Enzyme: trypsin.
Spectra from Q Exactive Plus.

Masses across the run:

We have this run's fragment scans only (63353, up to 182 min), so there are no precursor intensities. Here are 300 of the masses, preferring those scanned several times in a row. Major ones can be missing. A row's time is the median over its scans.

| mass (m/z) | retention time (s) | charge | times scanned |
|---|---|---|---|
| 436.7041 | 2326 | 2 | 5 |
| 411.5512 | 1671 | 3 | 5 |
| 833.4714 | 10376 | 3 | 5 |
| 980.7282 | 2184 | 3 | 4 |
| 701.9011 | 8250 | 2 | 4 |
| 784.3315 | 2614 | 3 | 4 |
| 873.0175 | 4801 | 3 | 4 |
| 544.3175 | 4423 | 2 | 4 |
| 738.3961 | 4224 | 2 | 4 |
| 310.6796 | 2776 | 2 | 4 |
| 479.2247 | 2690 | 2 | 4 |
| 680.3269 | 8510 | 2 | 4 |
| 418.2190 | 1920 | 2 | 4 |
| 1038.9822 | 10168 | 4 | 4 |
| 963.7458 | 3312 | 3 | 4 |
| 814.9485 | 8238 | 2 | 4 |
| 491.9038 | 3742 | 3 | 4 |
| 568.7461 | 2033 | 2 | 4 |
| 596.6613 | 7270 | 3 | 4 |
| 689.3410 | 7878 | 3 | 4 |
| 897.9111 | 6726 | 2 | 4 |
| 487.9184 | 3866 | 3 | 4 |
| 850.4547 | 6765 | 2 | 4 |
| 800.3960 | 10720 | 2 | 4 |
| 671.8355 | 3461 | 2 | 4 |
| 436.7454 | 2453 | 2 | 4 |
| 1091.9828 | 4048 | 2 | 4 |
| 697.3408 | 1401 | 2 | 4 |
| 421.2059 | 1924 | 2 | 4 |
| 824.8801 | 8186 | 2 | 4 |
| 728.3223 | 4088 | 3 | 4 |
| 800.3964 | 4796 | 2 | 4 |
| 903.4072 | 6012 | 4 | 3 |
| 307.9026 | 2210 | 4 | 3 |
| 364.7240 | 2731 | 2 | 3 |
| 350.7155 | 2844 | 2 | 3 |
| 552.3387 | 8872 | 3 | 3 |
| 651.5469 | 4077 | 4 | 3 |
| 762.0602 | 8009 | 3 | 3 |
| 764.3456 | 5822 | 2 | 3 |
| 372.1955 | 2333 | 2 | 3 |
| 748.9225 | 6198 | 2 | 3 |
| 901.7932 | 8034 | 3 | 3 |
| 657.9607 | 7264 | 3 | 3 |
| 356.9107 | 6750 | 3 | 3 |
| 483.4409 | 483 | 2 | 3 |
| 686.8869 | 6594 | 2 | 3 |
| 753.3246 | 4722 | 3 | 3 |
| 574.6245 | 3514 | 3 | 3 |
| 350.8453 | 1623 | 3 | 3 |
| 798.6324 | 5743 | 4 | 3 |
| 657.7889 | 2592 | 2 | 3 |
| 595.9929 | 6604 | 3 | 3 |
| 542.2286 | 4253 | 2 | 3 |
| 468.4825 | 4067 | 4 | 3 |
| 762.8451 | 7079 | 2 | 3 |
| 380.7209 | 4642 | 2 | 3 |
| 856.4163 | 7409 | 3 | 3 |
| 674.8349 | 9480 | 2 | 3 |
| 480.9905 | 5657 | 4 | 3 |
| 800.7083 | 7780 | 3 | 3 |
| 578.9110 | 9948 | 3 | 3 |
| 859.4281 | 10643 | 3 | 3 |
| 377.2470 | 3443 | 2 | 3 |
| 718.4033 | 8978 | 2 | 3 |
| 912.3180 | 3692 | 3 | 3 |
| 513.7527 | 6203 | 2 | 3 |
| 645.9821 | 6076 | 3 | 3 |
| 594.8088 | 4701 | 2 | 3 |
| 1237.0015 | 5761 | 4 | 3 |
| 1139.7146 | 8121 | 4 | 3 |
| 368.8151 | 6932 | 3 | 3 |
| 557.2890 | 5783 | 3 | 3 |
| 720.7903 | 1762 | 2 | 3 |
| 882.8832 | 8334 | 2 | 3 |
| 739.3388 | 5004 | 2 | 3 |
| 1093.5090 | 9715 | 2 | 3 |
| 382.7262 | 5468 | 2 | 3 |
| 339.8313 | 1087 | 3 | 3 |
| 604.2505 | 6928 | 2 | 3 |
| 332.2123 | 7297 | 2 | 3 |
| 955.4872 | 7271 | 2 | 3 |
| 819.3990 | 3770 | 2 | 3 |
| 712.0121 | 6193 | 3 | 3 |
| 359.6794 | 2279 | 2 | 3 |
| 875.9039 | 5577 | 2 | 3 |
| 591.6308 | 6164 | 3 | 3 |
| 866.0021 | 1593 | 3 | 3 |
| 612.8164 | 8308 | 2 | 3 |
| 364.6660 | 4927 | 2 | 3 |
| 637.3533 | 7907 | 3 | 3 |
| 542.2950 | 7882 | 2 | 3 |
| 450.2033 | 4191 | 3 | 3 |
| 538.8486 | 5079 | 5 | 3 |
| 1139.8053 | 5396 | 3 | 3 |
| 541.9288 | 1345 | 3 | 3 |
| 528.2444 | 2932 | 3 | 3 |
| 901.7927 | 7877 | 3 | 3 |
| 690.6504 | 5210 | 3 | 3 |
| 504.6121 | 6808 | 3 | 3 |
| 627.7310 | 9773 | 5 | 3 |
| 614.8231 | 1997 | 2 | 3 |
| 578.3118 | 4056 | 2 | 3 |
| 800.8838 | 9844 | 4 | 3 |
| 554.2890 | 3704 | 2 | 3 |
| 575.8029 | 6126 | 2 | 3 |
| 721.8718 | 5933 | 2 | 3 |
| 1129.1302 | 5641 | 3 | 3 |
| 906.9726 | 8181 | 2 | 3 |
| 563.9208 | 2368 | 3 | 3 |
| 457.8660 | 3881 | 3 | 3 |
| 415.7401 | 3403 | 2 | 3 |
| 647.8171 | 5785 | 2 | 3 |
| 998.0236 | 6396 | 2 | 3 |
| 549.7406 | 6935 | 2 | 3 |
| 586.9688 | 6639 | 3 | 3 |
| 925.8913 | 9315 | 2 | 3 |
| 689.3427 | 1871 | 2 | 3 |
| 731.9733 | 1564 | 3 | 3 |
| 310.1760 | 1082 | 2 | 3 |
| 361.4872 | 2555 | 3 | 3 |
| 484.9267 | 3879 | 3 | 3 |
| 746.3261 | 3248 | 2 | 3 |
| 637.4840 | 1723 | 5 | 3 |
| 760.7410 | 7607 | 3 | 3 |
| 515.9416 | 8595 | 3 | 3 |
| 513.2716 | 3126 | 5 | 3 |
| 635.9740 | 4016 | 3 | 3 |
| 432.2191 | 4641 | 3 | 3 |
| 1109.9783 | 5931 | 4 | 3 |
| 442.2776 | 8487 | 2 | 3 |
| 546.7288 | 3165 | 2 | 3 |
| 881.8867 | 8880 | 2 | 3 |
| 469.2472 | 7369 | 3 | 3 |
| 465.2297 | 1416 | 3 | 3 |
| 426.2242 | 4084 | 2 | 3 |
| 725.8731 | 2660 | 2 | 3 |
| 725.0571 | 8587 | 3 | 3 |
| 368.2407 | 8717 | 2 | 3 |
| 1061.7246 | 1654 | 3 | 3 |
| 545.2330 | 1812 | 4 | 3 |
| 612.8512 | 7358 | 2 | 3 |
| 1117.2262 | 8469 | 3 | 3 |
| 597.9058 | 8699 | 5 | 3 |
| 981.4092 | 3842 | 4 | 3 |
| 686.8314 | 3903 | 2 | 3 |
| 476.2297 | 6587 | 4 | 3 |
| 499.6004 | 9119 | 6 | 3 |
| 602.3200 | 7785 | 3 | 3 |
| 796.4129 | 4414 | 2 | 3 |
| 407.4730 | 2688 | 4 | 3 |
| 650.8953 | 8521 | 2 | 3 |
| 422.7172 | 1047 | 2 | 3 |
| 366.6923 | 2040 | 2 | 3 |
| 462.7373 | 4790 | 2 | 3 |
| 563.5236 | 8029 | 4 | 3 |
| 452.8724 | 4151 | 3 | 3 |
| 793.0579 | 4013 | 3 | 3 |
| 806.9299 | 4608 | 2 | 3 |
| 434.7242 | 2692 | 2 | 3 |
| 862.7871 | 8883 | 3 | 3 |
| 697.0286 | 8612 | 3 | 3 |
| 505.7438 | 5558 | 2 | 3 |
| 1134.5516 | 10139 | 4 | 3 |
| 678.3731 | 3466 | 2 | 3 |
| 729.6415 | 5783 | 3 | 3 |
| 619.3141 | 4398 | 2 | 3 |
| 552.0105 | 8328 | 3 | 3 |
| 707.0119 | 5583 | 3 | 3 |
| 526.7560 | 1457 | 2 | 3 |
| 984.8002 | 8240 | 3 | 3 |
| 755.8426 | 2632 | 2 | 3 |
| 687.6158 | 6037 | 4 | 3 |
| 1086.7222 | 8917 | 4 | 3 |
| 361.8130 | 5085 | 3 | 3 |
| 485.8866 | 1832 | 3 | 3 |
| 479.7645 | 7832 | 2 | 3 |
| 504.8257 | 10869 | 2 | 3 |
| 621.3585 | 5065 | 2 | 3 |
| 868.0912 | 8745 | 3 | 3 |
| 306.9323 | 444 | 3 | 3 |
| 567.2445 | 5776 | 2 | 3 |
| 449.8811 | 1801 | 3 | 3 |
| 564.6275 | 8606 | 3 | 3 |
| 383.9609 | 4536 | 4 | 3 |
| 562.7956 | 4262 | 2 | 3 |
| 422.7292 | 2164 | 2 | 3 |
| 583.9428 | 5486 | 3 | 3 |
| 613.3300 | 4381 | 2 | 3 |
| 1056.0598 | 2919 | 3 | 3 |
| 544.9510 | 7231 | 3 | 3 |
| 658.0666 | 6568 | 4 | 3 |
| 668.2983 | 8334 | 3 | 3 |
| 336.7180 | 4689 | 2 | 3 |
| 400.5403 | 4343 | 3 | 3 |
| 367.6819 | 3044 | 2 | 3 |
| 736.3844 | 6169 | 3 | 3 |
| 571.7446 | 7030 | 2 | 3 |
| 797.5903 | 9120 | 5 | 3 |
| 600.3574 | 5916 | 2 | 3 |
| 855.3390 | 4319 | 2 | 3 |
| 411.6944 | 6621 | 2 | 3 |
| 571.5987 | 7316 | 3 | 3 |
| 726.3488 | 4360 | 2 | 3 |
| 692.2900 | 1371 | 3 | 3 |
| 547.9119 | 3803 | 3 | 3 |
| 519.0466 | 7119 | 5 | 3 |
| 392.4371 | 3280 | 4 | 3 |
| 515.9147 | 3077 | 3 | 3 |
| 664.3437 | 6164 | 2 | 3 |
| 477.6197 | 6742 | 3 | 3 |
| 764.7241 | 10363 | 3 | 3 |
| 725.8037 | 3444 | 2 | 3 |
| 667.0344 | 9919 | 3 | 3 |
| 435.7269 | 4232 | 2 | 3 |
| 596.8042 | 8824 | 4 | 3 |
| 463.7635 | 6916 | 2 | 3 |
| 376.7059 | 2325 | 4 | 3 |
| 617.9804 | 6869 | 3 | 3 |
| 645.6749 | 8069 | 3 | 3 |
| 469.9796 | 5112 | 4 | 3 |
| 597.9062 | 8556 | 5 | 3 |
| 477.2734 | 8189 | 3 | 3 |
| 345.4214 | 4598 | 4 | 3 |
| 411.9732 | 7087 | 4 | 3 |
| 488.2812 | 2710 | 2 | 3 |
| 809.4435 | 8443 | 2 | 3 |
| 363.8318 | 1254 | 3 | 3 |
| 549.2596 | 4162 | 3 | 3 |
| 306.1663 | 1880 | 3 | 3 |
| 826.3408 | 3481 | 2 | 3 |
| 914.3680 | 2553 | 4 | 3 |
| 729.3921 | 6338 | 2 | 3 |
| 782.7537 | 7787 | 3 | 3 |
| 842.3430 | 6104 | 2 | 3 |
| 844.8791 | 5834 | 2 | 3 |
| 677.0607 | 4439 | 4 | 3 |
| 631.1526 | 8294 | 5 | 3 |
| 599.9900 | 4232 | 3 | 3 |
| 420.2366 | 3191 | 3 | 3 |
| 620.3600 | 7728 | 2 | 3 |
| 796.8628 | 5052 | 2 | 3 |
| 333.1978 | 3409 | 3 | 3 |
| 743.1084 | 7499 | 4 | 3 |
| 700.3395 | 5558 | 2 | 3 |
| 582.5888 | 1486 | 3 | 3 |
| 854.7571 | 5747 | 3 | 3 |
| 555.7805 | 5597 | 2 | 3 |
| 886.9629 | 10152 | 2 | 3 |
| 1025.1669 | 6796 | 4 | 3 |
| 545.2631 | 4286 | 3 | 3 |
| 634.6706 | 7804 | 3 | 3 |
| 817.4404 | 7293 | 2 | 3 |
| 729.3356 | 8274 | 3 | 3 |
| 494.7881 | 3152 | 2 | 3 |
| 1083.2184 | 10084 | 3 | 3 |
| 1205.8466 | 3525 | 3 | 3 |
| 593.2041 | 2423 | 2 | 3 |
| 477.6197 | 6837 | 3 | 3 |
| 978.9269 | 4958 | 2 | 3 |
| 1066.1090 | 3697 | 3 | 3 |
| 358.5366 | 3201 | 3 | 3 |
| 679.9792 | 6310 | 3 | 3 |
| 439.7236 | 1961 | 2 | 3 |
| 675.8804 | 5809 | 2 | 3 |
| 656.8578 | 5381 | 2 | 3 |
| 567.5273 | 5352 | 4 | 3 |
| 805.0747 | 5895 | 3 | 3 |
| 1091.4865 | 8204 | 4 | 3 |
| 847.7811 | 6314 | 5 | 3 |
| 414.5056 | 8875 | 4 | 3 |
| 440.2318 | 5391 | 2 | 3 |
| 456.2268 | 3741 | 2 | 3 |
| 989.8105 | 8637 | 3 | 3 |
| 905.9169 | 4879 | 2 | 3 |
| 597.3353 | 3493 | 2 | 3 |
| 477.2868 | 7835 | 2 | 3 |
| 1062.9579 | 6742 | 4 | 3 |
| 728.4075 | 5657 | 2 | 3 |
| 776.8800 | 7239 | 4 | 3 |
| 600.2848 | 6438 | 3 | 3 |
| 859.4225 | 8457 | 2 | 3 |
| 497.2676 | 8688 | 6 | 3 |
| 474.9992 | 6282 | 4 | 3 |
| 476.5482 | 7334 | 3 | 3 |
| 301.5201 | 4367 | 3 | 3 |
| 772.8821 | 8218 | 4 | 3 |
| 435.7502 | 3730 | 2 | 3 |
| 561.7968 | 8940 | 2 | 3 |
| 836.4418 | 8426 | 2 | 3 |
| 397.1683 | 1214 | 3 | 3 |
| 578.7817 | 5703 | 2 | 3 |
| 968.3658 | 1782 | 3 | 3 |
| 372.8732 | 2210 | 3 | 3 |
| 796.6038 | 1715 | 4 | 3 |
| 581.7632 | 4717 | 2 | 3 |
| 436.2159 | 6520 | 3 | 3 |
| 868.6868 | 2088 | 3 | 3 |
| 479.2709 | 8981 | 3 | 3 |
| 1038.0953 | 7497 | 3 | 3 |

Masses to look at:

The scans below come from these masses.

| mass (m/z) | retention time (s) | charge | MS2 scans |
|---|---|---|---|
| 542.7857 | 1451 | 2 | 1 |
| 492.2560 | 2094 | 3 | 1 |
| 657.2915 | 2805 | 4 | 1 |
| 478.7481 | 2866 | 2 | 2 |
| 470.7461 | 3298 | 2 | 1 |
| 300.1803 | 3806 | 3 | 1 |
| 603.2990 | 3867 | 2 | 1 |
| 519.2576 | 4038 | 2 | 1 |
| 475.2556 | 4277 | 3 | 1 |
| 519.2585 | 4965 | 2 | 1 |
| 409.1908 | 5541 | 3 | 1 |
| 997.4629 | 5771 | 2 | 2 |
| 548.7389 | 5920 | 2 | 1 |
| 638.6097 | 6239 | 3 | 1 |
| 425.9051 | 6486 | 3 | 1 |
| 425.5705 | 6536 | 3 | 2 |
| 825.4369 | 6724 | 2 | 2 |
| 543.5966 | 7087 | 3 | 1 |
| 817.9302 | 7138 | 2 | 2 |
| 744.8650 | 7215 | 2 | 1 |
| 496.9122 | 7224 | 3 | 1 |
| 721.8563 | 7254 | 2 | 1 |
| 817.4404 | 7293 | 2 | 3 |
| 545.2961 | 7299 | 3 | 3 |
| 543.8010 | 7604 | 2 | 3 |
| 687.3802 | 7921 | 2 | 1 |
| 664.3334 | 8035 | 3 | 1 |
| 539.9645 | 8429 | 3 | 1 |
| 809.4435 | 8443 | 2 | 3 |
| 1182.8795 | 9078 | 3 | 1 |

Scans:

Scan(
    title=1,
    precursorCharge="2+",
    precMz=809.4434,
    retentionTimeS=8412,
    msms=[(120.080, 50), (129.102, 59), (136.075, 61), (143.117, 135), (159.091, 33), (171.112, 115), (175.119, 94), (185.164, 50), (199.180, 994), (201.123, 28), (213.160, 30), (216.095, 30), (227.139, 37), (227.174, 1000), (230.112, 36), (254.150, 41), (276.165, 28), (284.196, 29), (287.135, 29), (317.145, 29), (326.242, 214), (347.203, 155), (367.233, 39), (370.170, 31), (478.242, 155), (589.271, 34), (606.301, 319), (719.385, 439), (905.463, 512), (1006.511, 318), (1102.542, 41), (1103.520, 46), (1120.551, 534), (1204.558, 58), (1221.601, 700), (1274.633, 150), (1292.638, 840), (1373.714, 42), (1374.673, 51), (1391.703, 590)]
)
What it could be: {"LIVATNTWLQMATR": 0.99}
What each peak is:
ion	m/z
y1	175.12
y2	276.17
y3	347.20
y4	478.24
y5	606.30
y6	719.39
y7	905.46
y8	1006.51
y9	1120.55
y10	1221.60
y11	1292.64
y12	1391.70
b2	227.17
b3	326.24
y5-NH3	589.27
y9-H2O	1102.54
y9-NH3	1103.52
y11-H2O	1274.63
y12-NH3	1374.67
a2	199.18
internal-VA-CO	143.12
internal-VA	171.11
internal-IV-CO	185.16
internal-IV	213.16
internal-TN	216.10
internal-IVA	284.20
internal-ATN	287.14
internal-TNT	317.15
Imm-W	159.09

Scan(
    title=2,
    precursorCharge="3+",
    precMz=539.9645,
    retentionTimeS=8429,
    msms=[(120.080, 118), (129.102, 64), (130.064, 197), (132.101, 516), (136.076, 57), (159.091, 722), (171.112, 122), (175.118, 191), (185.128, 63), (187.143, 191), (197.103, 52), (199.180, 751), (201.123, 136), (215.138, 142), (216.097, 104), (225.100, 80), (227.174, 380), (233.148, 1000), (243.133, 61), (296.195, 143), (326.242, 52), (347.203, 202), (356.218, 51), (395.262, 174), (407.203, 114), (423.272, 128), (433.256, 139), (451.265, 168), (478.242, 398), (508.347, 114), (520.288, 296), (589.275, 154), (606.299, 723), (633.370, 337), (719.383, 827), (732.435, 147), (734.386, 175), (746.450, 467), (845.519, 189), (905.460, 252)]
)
The same neutral mass as scan 1, at another charge and at about the same time. Recurring here: that scan's b2, b3, y1, y3, y4, y5, y6 and y7.
What it could be: {"LIVATNTWLQMATR": 0.99}
What each peak is:
ion	m/z
y1	175.12
y3	347.20
y4	478.24
y5	606.30
y6	719.38
y7	905.46
b2	227.17
b3	326.24
y5-NH3	589.28
a2	199.18
internal-VA	171.11
internal-TN	216.10
Imm-W	159.09

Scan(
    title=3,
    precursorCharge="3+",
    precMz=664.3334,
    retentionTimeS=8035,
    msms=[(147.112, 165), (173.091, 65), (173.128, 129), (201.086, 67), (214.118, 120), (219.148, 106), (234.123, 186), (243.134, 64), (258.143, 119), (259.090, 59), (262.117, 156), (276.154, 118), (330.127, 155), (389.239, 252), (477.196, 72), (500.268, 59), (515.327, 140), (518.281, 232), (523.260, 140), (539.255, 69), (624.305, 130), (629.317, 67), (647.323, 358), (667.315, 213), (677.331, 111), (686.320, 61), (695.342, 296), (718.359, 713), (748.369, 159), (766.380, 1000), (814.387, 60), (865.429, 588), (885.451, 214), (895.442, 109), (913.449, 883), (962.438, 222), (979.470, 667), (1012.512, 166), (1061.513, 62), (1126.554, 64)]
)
What it could be: {"VQSHATAAFVNFAEELEK": 0.99}
What each peak is:
ion	m/z
y1	147.11
y2	276.15
y3	389.24
y4	518.28
y5	647.32
y6	718.36
y7	865.43
y8	979.47
b5	523.26
b6	624.31
b7	695.34
b8	766.38
b9	913.45
b10	1012.51
b11	1126.55
y2-H2O	258.14
y4-H2O	500.27
y5-H2O	629.32
y8-NH3	962.44
y9-NH3	1061.51
b7-H2O	677.33
b8-H2O	748.37
b9-H2O	895.44
a9	885.45
internal-AT	173.09
internal-AE	201.09
internal-VN	214.12
internal-NF-CO	234.12
internal-EL	243.13
internal-EE	259.09
internal-NF	262.12
internal-AEE	330.13
internal-FAEE	477.20

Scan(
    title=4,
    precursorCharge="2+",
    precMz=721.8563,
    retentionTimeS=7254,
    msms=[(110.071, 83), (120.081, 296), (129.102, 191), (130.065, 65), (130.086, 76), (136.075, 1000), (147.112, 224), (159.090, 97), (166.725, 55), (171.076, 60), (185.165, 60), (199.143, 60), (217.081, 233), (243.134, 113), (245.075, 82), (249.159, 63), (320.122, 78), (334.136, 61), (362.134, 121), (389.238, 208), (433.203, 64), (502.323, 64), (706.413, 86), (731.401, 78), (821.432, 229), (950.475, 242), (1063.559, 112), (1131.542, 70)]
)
What it could be: {"ESYLEDGFILEK": 0.99}
What each peak is:
ion	m/z
y1	147.11
y3	389.24
y4	502.32
y6	706.41
y7	821.43
y8	950.48
y9	1063.56
b2	217.08
y1-H2O	129.10
y1-NH3	130.09
b3-H2O	362.13
internal-LE	243.13
internal-ED	245.08
internal-DGF	320.12
internal-DGFI	433.20
Imm-F	120.08
Imm-Y	136.08

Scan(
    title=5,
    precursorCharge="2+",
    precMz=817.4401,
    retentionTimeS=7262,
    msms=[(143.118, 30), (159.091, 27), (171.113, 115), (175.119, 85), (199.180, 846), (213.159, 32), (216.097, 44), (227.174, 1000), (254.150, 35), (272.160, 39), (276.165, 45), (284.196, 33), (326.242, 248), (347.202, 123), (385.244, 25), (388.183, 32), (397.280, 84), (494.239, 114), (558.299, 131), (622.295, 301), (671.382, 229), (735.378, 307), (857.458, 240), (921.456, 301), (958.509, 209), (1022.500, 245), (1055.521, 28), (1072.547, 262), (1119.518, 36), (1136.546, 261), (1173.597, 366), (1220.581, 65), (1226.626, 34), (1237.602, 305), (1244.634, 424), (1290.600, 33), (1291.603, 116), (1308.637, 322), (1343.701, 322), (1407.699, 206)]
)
Compared with scan 1, this peptide measures about 15.99 Da heavier. Recurring here: that scan's b2, b3, y1, y2 and y3. Moved by the same mass: scan 1's y4 to 494.24, y5 to 622.30, y6 to 735.38, y7 to 921.46, y8 to 1022.50.
What it could be: {"LIVATNTWLQM(+15.99)ATR": 0.99}
What each peak is:
ion	m/z
y1	175.12
y2	276.17
y3	347.20
y4	494.24
y5	622.30
y6	735.38
y7	921.46
y8	1022.50
y9	1136.55
y10	1237.60
y11	1308.64
y12	1407.70
b2	227.17
b3	326.24
b4	397.28
y5-CH4SO	558.30
y6-CH4SO	671.38
y7-CH4SO	857.46
y8-CH4SO	958.51
y9-CH4SO	1072.55
y9-NH3	1119.52
y10-CH4SO	1173.60
y11-CH4SO	1244.63
y11-NH3	1291.60
y12-CH4SO	1343.70
a2	199.18
internal-VA-CO	143.12
internal-VA	171.11
internal-IV	213.16
internal-TN	216.10
internal-VAT-H2O	254.15
internal-VAT	272.16
internal-IVA	284.20
internal-IVAT	385.24
internal-ATNT	388.18
Imm-W	159.09

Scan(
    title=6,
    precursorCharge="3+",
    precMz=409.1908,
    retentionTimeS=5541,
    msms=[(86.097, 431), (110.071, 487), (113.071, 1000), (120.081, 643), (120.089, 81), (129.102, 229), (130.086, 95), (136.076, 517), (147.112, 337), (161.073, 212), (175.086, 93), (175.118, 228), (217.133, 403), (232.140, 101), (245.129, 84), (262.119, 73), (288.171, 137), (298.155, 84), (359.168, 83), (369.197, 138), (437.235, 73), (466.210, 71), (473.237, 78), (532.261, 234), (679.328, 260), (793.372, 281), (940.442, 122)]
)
What it could be: {"GMPFNFYHGR": 0.99}
What each peak is:
ion	m/z
y1	175.12
y2	232.14
y3	369.20
y4	532.26
y5	679.33
y6	793.37
y7	940.44
a2	161.07
internal-PF-CO	217.13
internal-PF	245.13
internal-FN	262.12
internal-PFN	359.17
Imm-H	110.07
Imm-F	120.08
Imm-Y	136.08

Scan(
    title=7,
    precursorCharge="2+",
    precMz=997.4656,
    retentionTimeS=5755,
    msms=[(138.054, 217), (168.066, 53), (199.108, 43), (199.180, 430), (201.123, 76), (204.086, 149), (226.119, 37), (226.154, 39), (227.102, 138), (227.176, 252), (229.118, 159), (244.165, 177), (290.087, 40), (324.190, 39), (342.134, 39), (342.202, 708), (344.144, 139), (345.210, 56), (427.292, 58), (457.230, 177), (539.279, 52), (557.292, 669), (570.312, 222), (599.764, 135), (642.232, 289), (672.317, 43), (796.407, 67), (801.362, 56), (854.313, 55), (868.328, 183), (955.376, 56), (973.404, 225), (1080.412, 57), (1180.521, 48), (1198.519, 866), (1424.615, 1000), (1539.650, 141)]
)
What it could be: {"LLDLDPEPQGDEDPDTPK": 0.99}
What each peak is:
ion	m/z
y2	244.17
y3	345.21
y5	557.29
y6	672.32
y7	801.36
y9	973.40
y11	1198.52
y11++	599.76
y13	1424.62
y14	1539.65
b2	227.18
b3	342.20
b5	570.31
b7	796.41
y2-H2O	226.15
y5-H2O	539.28
b3-H2O	324.19
a2	199.18
internal-TP	199.11
internal-LD-CO	201.12
internal-PQ	226.12
internal-PE	227.10
internal-LD	229.12
internal-DLD	344.14
internal-LDLD	457.23
internal-PQGDED	642.23

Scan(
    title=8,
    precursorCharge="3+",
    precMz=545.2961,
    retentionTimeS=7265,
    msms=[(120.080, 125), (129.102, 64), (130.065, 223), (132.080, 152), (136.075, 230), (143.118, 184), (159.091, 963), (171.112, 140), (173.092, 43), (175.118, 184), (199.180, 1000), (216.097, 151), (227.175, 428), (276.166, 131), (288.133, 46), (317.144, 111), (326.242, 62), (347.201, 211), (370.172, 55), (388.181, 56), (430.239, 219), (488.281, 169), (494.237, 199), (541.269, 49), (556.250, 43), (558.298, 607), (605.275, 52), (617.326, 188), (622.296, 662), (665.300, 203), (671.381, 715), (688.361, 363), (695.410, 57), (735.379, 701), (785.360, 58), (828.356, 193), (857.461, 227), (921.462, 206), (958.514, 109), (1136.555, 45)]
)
Same neutral mass as scan 5, at another charge and at about the same time. Shared peaks include that scan's y1, y2, y3, y4, y5, y6, y7 and y9.
What it could be: {"LIVATNTWLQM(+15.99)ATR": 0.99}
What each peak is:
ion	m/z
y1	175.12
y2	276.17
y3	347.20
y4	494.24
y5	622.30
y6	735.38
y7	921.46
y9	1136.56
b2	227.18
b3	326.24
y4-CH4SO	430.24
y5-CH4SO	558.30
y5-NH3	605.28
y6-CH4SO	671.38
y7-CH4SO	857.46
y8-CH4SO	958.51
b7-H2O	695.41
a2	199.18
internal-VA-CO	143.12
internal-VA	171.11
internal-AT	173.09
internal-TN	216.10
internal-TW	288.13
internal-TNT	317.14
internal-ATNT	388.18
Imm-W	159.09

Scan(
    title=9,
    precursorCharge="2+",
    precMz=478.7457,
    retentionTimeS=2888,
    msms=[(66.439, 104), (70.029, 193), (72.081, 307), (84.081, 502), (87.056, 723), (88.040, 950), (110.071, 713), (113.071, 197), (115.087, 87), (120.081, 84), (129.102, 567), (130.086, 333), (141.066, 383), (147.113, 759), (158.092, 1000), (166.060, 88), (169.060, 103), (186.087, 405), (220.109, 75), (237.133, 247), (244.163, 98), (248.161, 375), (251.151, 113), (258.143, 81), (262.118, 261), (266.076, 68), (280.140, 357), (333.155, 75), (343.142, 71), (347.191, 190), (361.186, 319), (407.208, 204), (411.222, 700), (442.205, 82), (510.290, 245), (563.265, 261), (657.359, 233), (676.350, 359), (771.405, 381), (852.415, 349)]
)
What it could be: {"NANFVYTK": 0.99}
What each peak is:
ion	m/z
y1	147.11
y2	248.16
y3	411.22
y4	510.29
y5	657.36
y6	771.41
b2	186.09
y1-H2O	129.10
y1-NH3	130.09
b2-NH3	169.06
a1	87.06
a2	158.09
internal-NF	262.12
internal-ANF	333.16
internal-NFV	361.19
Imm-V	72.08
Imm-K-NH3	84.08
Imm-F	120.08

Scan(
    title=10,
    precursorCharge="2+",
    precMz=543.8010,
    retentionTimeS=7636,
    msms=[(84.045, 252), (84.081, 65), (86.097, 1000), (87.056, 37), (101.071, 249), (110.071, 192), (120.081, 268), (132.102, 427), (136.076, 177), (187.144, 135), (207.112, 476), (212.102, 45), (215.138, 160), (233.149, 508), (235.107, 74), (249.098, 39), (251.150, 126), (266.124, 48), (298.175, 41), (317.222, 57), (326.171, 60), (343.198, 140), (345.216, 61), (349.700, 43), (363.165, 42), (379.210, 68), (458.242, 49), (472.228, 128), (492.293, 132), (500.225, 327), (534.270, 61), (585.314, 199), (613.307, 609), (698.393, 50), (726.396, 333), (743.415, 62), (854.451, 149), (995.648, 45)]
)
What it could be: {"SFQHLLQTL": 0.99}
What each peak is:
ion	m/z
y1	132.10
y2	233.15
b2	235.11
b3	363.17
b4	500.23
b5	613.31
b6	726.40
b7	854.45
y2-H2O	215.14
y3-H2O	343.20
a2	207.11
a4	472.23
a5	585.31
a6	698.39
internal-HL	251.15
internal-QH	266.12
internal-QHL	379.21
internal-QHLL	492.29
Imm-Q-NH3	84.05
Imm-L/I	86.10
Imm-Q	101.07
Imm-H	110.07
Imm-F	120.08

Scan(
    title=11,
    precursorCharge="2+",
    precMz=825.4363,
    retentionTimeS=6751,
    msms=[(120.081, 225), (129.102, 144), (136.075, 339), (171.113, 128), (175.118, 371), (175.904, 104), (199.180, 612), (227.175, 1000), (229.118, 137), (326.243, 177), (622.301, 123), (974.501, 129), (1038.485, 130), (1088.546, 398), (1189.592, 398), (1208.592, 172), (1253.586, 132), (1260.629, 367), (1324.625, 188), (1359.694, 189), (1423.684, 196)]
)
What it could be: {"LIVATNTW(+15.99)LQM(+15.99)ATR": 0.40, "another sequence or form": 0.60}
What each peak is:
ion	m/z
y1	175.12
y5	622.30
y8	1038.49
y10	1253.59
y11	1324.63
y12	1423.68
b2	227.18
b3	326.24
y8-CH4SO	974.50
y9-CH4SO	1088.55
y10-CH4SO	1189.59
y11-CH4SO	1260.63
y12-CH4SO	1359.69
a2	199.18
internal-VA	171.11

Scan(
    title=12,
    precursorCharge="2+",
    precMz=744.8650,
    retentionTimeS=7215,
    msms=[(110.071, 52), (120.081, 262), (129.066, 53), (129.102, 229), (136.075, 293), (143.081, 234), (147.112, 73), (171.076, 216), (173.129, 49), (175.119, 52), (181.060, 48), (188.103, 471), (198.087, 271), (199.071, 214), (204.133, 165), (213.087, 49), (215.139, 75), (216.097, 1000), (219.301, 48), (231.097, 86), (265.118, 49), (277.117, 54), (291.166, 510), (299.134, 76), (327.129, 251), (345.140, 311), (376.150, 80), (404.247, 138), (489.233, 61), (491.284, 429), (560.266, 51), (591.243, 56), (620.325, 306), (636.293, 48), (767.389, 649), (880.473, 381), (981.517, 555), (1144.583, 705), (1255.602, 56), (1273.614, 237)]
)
What it could be: {"NTEYTLFESISGK": 0.99}
What each peak is:
ion	m/z
y1	147.11
y2	204.13
y3	291.17
y4	404.25
y5	491.28
y6	620.33
y7	767.39
y8	880.47
y9	981.52
y10	1144.58
y11	1273.61
b2	216.10
b3	345.14
y1-H2O	129.10
y11-H2O	1255.60
b2-H2O	198.09
b2-NH3	199.07
b3-H2O	327.13
b5-H2O	591.24
a2	188.10
internal-TE-H2O	213.09
internal-TL	215.14
internal-TE	231.10
internal-YT	265.12
internal-FE	277.12
Imm-F	120.08
Imm-Y	136.08

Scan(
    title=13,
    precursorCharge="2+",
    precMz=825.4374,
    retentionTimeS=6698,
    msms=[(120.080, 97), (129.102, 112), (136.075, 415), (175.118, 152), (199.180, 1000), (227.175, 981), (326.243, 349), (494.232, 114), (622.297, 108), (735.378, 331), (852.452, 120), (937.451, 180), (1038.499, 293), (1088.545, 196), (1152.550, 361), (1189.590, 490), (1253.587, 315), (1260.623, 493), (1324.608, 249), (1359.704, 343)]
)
Relative to scan 8, the neutral mass is about 15.99 Da heavier. Recurring here: that scan's b2, b3, y1, y4, y5 and y6. Moved by the same mass: that scan's y7 to 937.45, y9 to 1152.55.
What it could be: {"LIVATNTW(+15.99)LQM(+15.99)ATR": 0.90}
What each peak is:
ion	m/z
y1	175.12
y4	494.23
y5	622.30
y6	735.38
y7	937.45
y8	1038.50
y9	1152.55
y10	1253.59
b2	227.18
b3	326.24
y9-CH4SO	1088.55
y10-CH4SO	1189.59
y11-CH4SO	1260.62
y12-CH4SO	1359.70
a2	199.18

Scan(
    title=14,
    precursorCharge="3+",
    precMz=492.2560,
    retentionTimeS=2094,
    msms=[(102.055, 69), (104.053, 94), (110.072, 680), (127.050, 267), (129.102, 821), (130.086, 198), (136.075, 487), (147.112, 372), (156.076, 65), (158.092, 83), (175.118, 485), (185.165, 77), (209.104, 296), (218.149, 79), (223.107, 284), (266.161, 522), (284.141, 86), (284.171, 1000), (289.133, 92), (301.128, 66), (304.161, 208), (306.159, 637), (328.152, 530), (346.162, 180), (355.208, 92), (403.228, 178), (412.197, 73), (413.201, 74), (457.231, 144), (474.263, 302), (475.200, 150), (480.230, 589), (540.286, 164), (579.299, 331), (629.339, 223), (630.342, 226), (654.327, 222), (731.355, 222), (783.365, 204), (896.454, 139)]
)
What it could be: {"ERGHVLENHVER": 0.98}
What each peak is:
ion	m/z
y1	175.12
y2	304.16
y3	403.23
y4	540.29
y5	654.33
y6	783.37
y7	896.45
b4	480.23
b5	579.30
y1-NH3	158.09
a1	102.06
Imm-H	110.07

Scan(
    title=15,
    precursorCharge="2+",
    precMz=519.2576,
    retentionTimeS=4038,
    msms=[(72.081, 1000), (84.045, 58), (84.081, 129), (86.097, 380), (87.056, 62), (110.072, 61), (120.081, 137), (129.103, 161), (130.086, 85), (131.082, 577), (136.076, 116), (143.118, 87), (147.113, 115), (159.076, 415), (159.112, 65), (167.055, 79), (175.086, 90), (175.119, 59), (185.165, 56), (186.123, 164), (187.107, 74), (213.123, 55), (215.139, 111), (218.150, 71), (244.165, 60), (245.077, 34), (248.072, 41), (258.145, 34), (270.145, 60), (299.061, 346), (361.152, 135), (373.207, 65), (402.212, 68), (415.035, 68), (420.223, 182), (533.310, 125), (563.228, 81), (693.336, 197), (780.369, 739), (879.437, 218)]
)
What it could be: {"SAVSC(+57.02)LW(+15.99)AK": 0.90}
What each peak is:
ion	m/z
y1	147.11
y2	218.15
y3	420.22
y4	533.31
y5	693.34
y6	780.37
y7	879.44
b2	159.08
b3	258.15
y1-H2O	129.10
y1-NH3	130.09
y3-H2O	402.21
a2	131.08
internal-VS-CO	159.11
internal-VS	187.11
internal-SC(+57.02)	248.07
internal-SC(+57.02)L	361.15
internal-SC(+57.02)LW(+15.99)	563.23
Imm-V	72.08
Imm-K-NH3	84.08
Imm-L/I	86.10

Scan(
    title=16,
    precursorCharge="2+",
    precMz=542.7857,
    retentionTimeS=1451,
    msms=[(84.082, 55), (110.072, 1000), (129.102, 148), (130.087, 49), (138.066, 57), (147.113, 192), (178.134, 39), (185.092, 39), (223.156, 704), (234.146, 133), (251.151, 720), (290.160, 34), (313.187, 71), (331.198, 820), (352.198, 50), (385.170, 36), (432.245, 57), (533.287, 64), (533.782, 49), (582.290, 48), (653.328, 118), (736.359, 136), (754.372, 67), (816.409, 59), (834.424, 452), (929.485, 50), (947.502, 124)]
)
What it could be: {"HLTTEATPSK": 0.99}
What each peak is:
ion	m/z
y1	147.11
y2	234.15
y3	331.20
y4	432.25
y8	834.42
y9	947.50
b2	251.15
b3	352.20
b5	582.29
b6	653.33
b7	754.37
y1-H2O	129.10
y1-NH3	130.09
y3-H2O	313.19
y8-H2O	816.41
b7-H2O	736.36
a2	223.16
parent-H2O++	533.78
internal-PS	185.09
Imm-K-NH3	84.08
Imm-H	110.07

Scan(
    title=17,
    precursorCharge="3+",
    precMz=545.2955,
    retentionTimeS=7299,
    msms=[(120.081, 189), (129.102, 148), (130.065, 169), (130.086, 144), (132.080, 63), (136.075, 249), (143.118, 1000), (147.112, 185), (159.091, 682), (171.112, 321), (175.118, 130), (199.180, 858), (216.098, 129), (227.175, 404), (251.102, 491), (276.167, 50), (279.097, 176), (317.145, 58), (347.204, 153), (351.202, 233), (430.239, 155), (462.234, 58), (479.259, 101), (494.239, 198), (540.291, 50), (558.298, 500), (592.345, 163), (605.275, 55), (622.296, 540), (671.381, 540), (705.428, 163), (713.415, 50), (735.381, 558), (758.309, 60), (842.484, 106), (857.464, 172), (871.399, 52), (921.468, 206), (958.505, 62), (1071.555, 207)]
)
Same neutral mass as scan 5, in a different charge state. Recurring here: that scan's b2, y1, y2, y3, y4, y5, y6 and y7.
What it could be: {"LIVATNTWLQM(+15.99)ATR": 0.99}
What each peak is:
ion	m/z
y1	175.12
y2	276.17
y3	347.20
y4	494.24
y5	622.30
y6	735.38
y7	921.47
b2	227.18
b7	713.42
y4-CH4SO	430.24
y5-CH4SO	558.30
y5-NH3	605.28
y6-CH4SO	671.38
y7-CH4SO	857.46
y8-CH4SO	958.51
a2	199.18
internal-TNT	317.15
Imm-W	159.09

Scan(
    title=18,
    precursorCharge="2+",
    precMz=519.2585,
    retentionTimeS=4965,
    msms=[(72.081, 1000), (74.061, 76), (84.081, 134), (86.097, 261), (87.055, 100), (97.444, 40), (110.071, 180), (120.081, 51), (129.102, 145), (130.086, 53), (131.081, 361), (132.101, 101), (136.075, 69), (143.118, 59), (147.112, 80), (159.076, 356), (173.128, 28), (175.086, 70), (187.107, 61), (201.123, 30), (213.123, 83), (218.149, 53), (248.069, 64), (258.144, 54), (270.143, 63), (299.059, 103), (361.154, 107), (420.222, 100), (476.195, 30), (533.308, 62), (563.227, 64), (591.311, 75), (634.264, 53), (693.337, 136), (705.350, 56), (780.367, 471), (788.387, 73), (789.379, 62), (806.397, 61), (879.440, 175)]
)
Same precursor as scan 15, but 15 min later. Recurring here: that scan's b3, y1, y2, y3, y4, y5, y6 and y7.
What it could be: {"SAVSC(+57.02)LW(+15.99)AK": 0.90}
What each peak is:
ion	m/z
y1	147.11
y2	218.15
y3	420.22
y4	533.31
y5	693.34
y6	780.37
y7	879.44
b2	159.08
b3	258.14
y1-H2O	129.10
y1-NH3	130.09
y2-NH3	201.12
a2	131.08
internal-VS	187.11
internal-SC(+57.02)	248.07
internal-SC(+57.02)L	361.15
internal-C(+57.02)LW(+15.99)	476.20
internal-SC(+57.02)LW(+15.99)	563.23
Imm-V	72.08
Imm-K-NH3	84.08
Imm-L/I	86.10

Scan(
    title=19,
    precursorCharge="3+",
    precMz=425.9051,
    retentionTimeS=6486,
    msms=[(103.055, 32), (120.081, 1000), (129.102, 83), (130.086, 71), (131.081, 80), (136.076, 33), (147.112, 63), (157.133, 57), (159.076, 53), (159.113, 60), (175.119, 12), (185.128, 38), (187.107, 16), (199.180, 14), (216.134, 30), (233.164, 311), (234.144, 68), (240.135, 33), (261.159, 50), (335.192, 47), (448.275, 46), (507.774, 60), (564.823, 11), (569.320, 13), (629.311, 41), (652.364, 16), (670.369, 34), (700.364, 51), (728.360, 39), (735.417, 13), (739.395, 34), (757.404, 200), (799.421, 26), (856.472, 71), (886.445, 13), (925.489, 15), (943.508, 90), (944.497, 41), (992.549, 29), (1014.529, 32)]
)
What it could be: none found

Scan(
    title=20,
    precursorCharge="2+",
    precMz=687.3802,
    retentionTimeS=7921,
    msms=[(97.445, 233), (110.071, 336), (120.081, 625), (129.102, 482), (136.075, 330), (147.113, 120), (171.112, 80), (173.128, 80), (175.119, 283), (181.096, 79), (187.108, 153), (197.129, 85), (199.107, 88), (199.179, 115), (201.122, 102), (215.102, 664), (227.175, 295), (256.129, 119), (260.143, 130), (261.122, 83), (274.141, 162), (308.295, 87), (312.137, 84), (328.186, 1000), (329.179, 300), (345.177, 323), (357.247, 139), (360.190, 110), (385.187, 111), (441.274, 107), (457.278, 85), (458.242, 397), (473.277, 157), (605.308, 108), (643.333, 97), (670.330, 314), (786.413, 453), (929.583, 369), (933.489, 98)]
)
What it could be: {"DVILFPTMKPVN": 0.75, "another sequence or form": 0.25}
What each peak is:
ion	m/z
y3	329.18
y4	457.28
y7	786.41
y8	933.49
b2	215.10
b3	328.19
b4	441.27
y8-H2O++	458.24
a2	187.11
internal-PT-CO	171.11
internal-PT-H2O	181.10
internal-PV	197.13
internal-PT	199.11
internal-IL-CO	199.18
internal-IL	227.18
internal-MK	260.14
Imm-F	120.08

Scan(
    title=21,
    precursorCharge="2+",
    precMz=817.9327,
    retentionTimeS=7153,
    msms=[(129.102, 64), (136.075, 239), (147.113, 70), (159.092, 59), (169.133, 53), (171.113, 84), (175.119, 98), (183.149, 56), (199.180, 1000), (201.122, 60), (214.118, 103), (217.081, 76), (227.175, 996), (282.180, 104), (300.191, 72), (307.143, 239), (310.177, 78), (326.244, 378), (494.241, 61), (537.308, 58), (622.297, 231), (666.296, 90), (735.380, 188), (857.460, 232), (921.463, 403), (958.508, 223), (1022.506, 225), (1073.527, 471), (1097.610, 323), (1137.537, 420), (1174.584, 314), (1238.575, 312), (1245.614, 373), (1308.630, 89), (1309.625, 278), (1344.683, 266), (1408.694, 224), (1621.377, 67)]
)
Relative to scan 8, this peptide measures about 0.98 Da heavier. The peaks in common include scan 8's b2, b3, y1, y4, y5, y6 and y7. Shifted by that mass: scan 8's y9 to 1137.54.
What it could be: {"LIVATN(+0.98)TWLQM(+15.99)ATR": 0.99}
What each peak is:
ion	m/z
y1	175.12
y4	494.24
y5	622.30
y6	735.38
y7	921.46
y8	1022.51
y9	1137.54
y10	1238.58
y11	1309.63
y12	1408.69
b2	227.18
b3	326.24
y7-CH4SO	857.46
y8-CH4SO	958.51
y10-CH4SO	1174.58
y11-CH4SO	1245.61
y12-CH4SO	1344.68
a2	199.18
internal-VA	171.11
internal-TN(+0.98)	217.08
Imm-W	159.09

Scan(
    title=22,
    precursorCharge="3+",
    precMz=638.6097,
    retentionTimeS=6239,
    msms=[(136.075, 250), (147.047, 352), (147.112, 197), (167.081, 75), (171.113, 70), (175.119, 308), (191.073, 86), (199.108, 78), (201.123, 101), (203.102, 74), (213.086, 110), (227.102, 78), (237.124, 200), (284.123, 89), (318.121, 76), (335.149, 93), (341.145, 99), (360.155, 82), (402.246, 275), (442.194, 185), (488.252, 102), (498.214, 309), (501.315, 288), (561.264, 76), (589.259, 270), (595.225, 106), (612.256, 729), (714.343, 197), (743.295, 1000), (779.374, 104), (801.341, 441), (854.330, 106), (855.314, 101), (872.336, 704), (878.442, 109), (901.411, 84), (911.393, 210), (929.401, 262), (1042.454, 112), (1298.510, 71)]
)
What it could be: {"TPENFPDAGLEMNYC(+57.02)R": 0.99}
What each peak is:
ion	m/z
y1	175.12
y2	335.15
y3	498.21
y4	612.26
y5	743.30
y6	872.34
b2	199.11
b4	442.19
b5	589.26
b7	801.34
b9	929.40
y2-NH3	318.12
y4-NH3	595.23
y6-H2O	854.33
y6-NH3	855.31
b9-H2O	911.39
a2	171.11
a5	561.26
internal-PD	213.09
internal-PE	227.10
internal-PDA	284.12
internal-PEN	341.15
internal-FPD	360.16
Imm-Y	136.08

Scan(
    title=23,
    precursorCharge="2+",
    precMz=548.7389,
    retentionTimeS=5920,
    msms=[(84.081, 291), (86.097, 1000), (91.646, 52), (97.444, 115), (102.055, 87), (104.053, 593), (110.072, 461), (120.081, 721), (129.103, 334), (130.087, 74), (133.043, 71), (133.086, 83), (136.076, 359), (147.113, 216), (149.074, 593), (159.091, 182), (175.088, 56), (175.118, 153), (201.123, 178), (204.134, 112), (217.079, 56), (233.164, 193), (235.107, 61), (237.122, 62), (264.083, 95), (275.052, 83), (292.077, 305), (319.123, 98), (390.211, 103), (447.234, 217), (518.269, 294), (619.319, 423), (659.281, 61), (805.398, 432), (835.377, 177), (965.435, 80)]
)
What it could be: {"MC(+57.02)WTAGWGK": 0.99}
What each peak is:
ion	m/z
y1	147.11
y2	204.13
y3	390.21
y4	447.23
y5	518.27
y6	619.32
y7	805.40
y8	965.44
b2	292.08
y1-H2O	129.10
y1-NH3	130.09
a2	264.08
Imm-K-NH3	84.08
Imm-M	104.05
Imm-C(cam)	133.04
Imm-W	159.09

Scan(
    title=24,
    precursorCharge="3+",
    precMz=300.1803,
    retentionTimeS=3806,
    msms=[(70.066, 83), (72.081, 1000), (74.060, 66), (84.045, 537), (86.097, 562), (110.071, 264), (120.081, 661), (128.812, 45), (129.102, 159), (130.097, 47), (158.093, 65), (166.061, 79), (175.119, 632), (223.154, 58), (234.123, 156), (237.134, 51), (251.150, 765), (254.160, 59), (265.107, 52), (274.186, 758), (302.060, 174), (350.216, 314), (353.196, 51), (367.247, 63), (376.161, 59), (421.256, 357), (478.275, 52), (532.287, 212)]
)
What it could be: {"LHVQFVR": 0.99}
What each peak is:
ion	m/z
y1	175.12
y2	274.19
y3	421.26
b2	251.15
b3	350.22
b4	478.28
y1-NH3	158.09
y4-NH3	532.29
a2	223.15
internal-HV	237.13
Imm-V	72.08
Imm-Q-NH3	84.05
Imm-L/I	86.10
Imm-H	110.07
Imm-F	120.08

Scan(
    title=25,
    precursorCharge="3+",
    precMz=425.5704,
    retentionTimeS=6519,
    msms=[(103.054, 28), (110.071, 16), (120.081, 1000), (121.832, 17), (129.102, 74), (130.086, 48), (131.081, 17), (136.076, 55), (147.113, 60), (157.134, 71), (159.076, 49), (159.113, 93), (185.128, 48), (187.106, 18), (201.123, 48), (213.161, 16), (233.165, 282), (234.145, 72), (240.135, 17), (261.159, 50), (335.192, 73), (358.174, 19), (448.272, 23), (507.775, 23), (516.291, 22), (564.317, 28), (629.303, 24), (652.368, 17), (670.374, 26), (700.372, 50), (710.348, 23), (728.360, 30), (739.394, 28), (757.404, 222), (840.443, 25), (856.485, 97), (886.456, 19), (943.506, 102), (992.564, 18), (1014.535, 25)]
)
What it could be: unknown

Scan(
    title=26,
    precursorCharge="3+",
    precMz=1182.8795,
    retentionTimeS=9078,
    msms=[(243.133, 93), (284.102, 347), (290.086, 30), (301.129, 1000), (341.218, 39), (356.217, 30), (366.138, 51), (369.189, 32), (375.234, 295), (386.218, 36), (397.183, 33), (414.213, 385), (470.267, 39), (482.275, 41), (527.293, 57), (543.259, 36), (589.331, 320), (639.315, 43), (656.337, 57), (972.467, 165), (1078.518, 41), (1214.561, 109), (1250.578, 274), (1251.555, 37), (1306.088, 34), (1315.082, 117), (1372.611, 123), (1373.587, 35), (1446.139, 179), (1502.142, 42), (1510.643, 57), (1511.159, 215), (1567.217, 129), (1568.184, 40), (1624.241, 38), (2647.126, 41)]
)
What it could be: {"WNILEFDEPTENDAQC(+57.02)LTRPYYSDVDVTR": 0.90}
What each peak is:
ion	m/z
y3	375.23
y5	589.33
y10	1214.56
y16++	972.47
y21++	1250.58
y22++	1315.08
y23++	1372.61
y24++	1446.14
y25++	1510.64
y26++	1567.22
b2	301.13
b3	414.21
b4	527.29
b5	656.34
y22-H2O++	1306.09
y25-NH3++	1502.14
b2-NH3	284.10
b3-NH3	397.18
b5-NH3	639.32
a3	386.22
internal-LE	243.13
internal-NIL	341.22
internal-ILE	356.22

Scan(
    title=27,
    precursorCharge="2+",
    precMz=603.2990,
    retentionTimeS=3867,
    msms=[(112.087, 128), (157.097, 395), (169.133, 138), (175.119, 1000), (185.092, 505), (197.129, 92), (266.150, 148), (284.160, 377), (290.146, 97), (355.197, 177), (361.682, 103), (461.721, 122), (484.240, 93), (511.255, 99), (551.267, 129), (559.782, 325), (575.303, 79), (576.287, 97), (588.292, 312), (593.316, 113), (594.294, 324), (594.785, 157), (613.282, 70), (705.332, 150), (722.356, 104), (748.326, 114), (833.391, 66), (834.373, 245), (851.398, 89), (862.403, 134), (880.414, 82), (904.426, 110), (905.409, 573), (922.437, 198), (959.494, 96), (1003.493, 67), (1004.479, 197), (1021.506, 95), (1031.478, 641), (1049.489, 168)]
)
What it could be: {"SPVAEEFRDR": 0.99}
What each peak is:
ion	m/z
y1	175.12
y2	290.15
y4	593.32
y5	722.36
y5++	361.68
y6	851.40
y7	922.44
y7++	461.72
y8	1021.51
y8++	511.26
y9++	559.78
b2	185.09
b3	284.16
b4	355.20
b5	484.24
b6	613.28
b9	1031.48
y4-H2O	575.30
y4-NH3	576.29
y5-NH3	705.33
y6-H2O	833.39
y6-NH3	834.37
y7-H2O	904.43
y7-NH3	905.41
y8-H2O	1003.49
y8-NH3	1004.48
y9-NH3++	551.27
b3-H2O	266.15
a2	157.10
parent-H2O++	594.29
parent-NH3++	594.79
internal-PV-CO	169.13
internal-PV	197.13
Imm-R-NH3	112.09

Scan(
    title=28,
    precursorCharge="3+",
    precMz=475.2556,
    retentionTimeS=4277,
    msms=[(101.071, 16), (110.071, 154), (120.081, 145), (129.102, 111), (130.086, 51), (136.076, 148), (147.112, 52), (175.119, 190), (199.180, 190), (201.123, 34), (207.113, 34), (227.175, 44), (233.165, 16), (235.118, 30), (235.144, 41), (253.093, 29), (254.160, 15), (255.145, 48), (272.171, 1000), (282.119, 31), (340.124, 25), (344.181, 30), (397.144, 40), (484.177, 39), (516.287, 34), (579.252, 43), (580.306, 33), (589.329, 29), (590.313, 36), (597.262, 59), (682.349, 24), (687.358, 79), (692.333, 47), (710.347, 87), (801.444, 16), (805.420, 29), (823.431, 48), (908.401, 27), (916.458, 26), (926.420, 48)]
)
What it could be: {"IIGSHDSLLTDPR": 0.99}
What each peak is:
ion	m/z
y1	175.12
y2	272.17
y7	801.44
b2	227.18
b7	710.35
b8	823.43
y2-H2O	254.16
y2-NH3	255.15
b7-H2O	692.33
b8-H2O	805.42
a2	199.18
a7	682.35
internal-SL	201.12
internal-HD	253.09
internal-GSH	282.12
internal-SHD	340.12
internal-GSHD	397.14
Imm-H	110.07

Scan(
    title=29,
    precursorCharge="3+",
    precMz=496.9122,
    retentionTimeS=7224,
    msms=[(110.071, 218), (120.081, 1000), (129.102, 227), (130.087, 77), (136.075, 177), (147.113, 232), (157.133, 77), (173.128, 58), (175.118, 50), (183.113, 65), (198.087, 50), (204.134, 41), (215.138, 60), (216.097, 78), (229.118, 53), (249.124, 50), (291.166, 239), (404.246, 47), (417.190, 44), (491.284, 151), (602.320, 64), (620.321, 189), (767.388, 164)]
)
Same neutral mass as scan 12, at another charge and at about the same time. Shared peaks include that scan's b2, y1, y2, y3, y4, y5, y6 and y7.
What it could be: {"NTEYTLFESISGK": 0.99}
What each peak is:
ion	m/z
y1	147.11
y2	204.13
y3	291.17
y4	404.25
y5	491.28
y6	620.32
y7	767.39
b2	216.10
y1-H2O	129.10
y1-NH3	130.09
y6-H2O	602.32
b2-H2O	198.09
internal-TL	215.14
Imm-F	120.08
Imm-Y	136.08

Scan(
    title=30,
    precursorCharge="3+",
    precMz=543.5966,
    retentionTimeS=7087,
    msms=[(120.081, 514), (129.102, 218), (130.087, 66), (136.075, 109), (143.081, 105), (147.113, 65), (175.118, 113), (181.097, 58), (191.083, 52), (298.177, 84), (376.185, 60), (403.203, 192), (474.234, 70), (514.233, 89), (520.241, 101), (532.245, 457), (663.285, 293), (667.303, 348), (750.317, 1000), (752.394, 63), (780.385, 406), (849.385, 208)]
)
What it could be: {"KFEDFLVSMENNR": 0.99}
What each peak is:
ion	m/z
y1	175.12
y3	403.20
y4	532.25
y5	663.29
y6	750.32
y7	849.39
b4	520.24
b5	667.30
b6	780.39
y4-H2O	514.23
a6	752.39
internal-DFL	376.19
Imm-F	120.08

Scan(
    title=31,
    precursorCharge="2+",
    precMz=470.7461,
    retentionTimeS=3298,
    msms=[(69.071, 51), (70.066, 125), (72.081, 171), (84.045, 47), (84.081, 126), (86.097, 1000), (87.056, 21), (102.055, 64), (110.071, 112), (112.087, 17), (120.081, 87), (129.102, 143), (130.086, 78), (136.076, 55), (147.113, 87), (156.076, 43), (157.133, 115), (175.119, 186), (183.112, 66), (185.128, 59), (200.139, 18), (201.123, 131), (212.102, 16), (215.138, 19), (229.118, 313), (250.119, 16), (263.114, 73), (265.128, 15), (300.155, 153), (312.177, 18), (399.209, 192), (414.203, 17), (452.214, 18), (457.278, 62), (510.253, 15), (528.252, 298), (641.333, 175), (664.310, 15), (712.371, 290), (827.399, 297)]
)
What it could be: {"IDALESHR": 0.99}
What each peak is:
ion	m/z
y1	175.12
y2	312.18
y3	399.21
y4	528.25
y5	641.33
y6	712.37
y7	827.40
y7++	414.20
b2	229.12
b3	300.16
a2	201.12
internal-AL-CO	157.13
internal-AL	185.13
Imm-E-H2O	84.05
Imm-L/I	86.10
Imm-E	102.06
Imm-H	110.07
Imm-R-NH3	112.09

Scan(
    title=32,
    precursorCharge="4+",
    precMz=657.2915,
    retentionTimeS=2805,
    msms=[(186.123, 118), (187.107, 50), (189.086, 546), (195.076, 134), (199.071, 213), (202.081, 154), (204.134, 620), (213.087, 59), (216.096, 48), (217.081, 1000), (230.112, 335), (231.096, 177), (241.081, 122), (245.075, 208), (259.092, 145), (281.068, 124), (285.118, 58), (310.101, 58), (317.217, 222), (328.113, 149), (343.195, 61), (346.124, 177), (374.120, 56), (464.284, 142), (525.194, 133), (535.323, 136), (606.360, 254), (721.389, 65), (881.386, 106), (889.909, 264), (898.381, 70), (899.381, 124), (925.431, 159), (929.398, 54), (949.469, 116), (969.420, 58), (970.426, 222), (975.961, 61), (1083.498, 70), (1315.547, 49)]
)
What it could be: {"TDEESNTAGEDRKEDNNDAAFIGK": 0.99}
What each peak is:
ion	m/z
y2	204.13
y3	317.22
y4	464.28
y5	535.32
y6	606.36
y7	721.39
y9	949.47
y16++	889.91
y17++	925.43
y18++	975.96
b2	217.08
b3	346.12
y2-H2O	186.12
y2-NH3	187.11
b2-H2O	199.07
b3-H2O	328.11
a2	189.09
internal-SN	202.08
internal-NT	216.10
internal-TAG	230.11
internal-EE-CO	231.10
internal-EE-H2O	241.08
internal-DE	245.08
internal-EE	259.09
internal-DEE	374.12

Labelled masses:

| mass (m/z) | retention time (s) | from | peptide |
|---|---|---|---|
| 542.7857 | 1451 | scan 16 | HLTTEATPSK |
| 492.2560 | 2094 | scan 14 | ERGHVLENHVER |
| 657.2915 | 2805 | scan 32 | TDEESNTAGEDRKEDNNDAAFIGK |
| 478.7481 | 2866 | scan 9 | NANFVYTK |
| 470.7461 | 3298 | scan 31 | IDALESHR |
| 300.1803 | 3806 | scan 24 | LHVQFVR |
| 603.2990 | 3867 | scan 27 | SPVAEEFRDR |
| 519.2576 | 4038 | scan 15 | SAVSC(+57.02)LW(+15.99)AK |
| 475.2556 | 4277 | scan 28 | IIGSHDSLLTDPR |
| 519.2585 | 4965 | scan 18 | SAVSC(+57.02)LW(+15.99)AK |
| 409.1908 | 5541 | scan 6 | GMPFNFYHGR |
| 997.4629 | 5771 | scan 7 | LLDLDPEPQGDEDPDTPK |
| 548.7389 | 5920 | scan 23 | MC(+57.02)WTAGWGK |
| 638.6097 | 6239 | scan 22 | TPENFPDAGLEMNYC(+57.02)R |
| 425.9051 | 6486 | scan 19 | unassigned |
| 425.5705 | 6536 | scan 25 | unassigned |
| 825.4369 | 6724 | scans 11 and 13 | LIVATNTW(+15.99)LQM(+15.99)ATR |
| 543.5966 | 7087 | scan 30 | KFEDFLVSMENNR |
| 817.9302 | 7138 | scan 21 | LIVATN(+0.98)TWLQM(+15.99)ATR |
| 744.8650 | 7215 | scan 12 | NTEYTLFESISGK |
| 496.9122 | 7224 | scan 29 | NTEYTLFESISGK |
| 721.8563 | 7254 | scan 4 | ESYLEDGFILEK |
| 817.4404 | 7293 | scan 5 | LIVATNTWLQM(+15.99)ATR |
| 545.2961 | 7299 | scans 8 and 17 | LIVATNTWLQM(+15.99)ATR |
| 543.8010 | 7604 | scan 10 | SFQHLLQTL |
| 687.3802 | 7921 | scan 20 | DVILFPTMKPVN (uncertain) |
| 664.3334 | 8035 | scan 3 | VQSHATAAFVNFAEELEK |
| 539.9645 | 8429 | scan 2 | LIVATNTWLQMATR |
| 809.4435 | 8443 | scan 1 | LIVATNTWLQMATR |
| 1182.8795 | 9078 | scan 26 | WNILEFDEPTENDAQC(+57.02)LTRPYYSDVDVTR |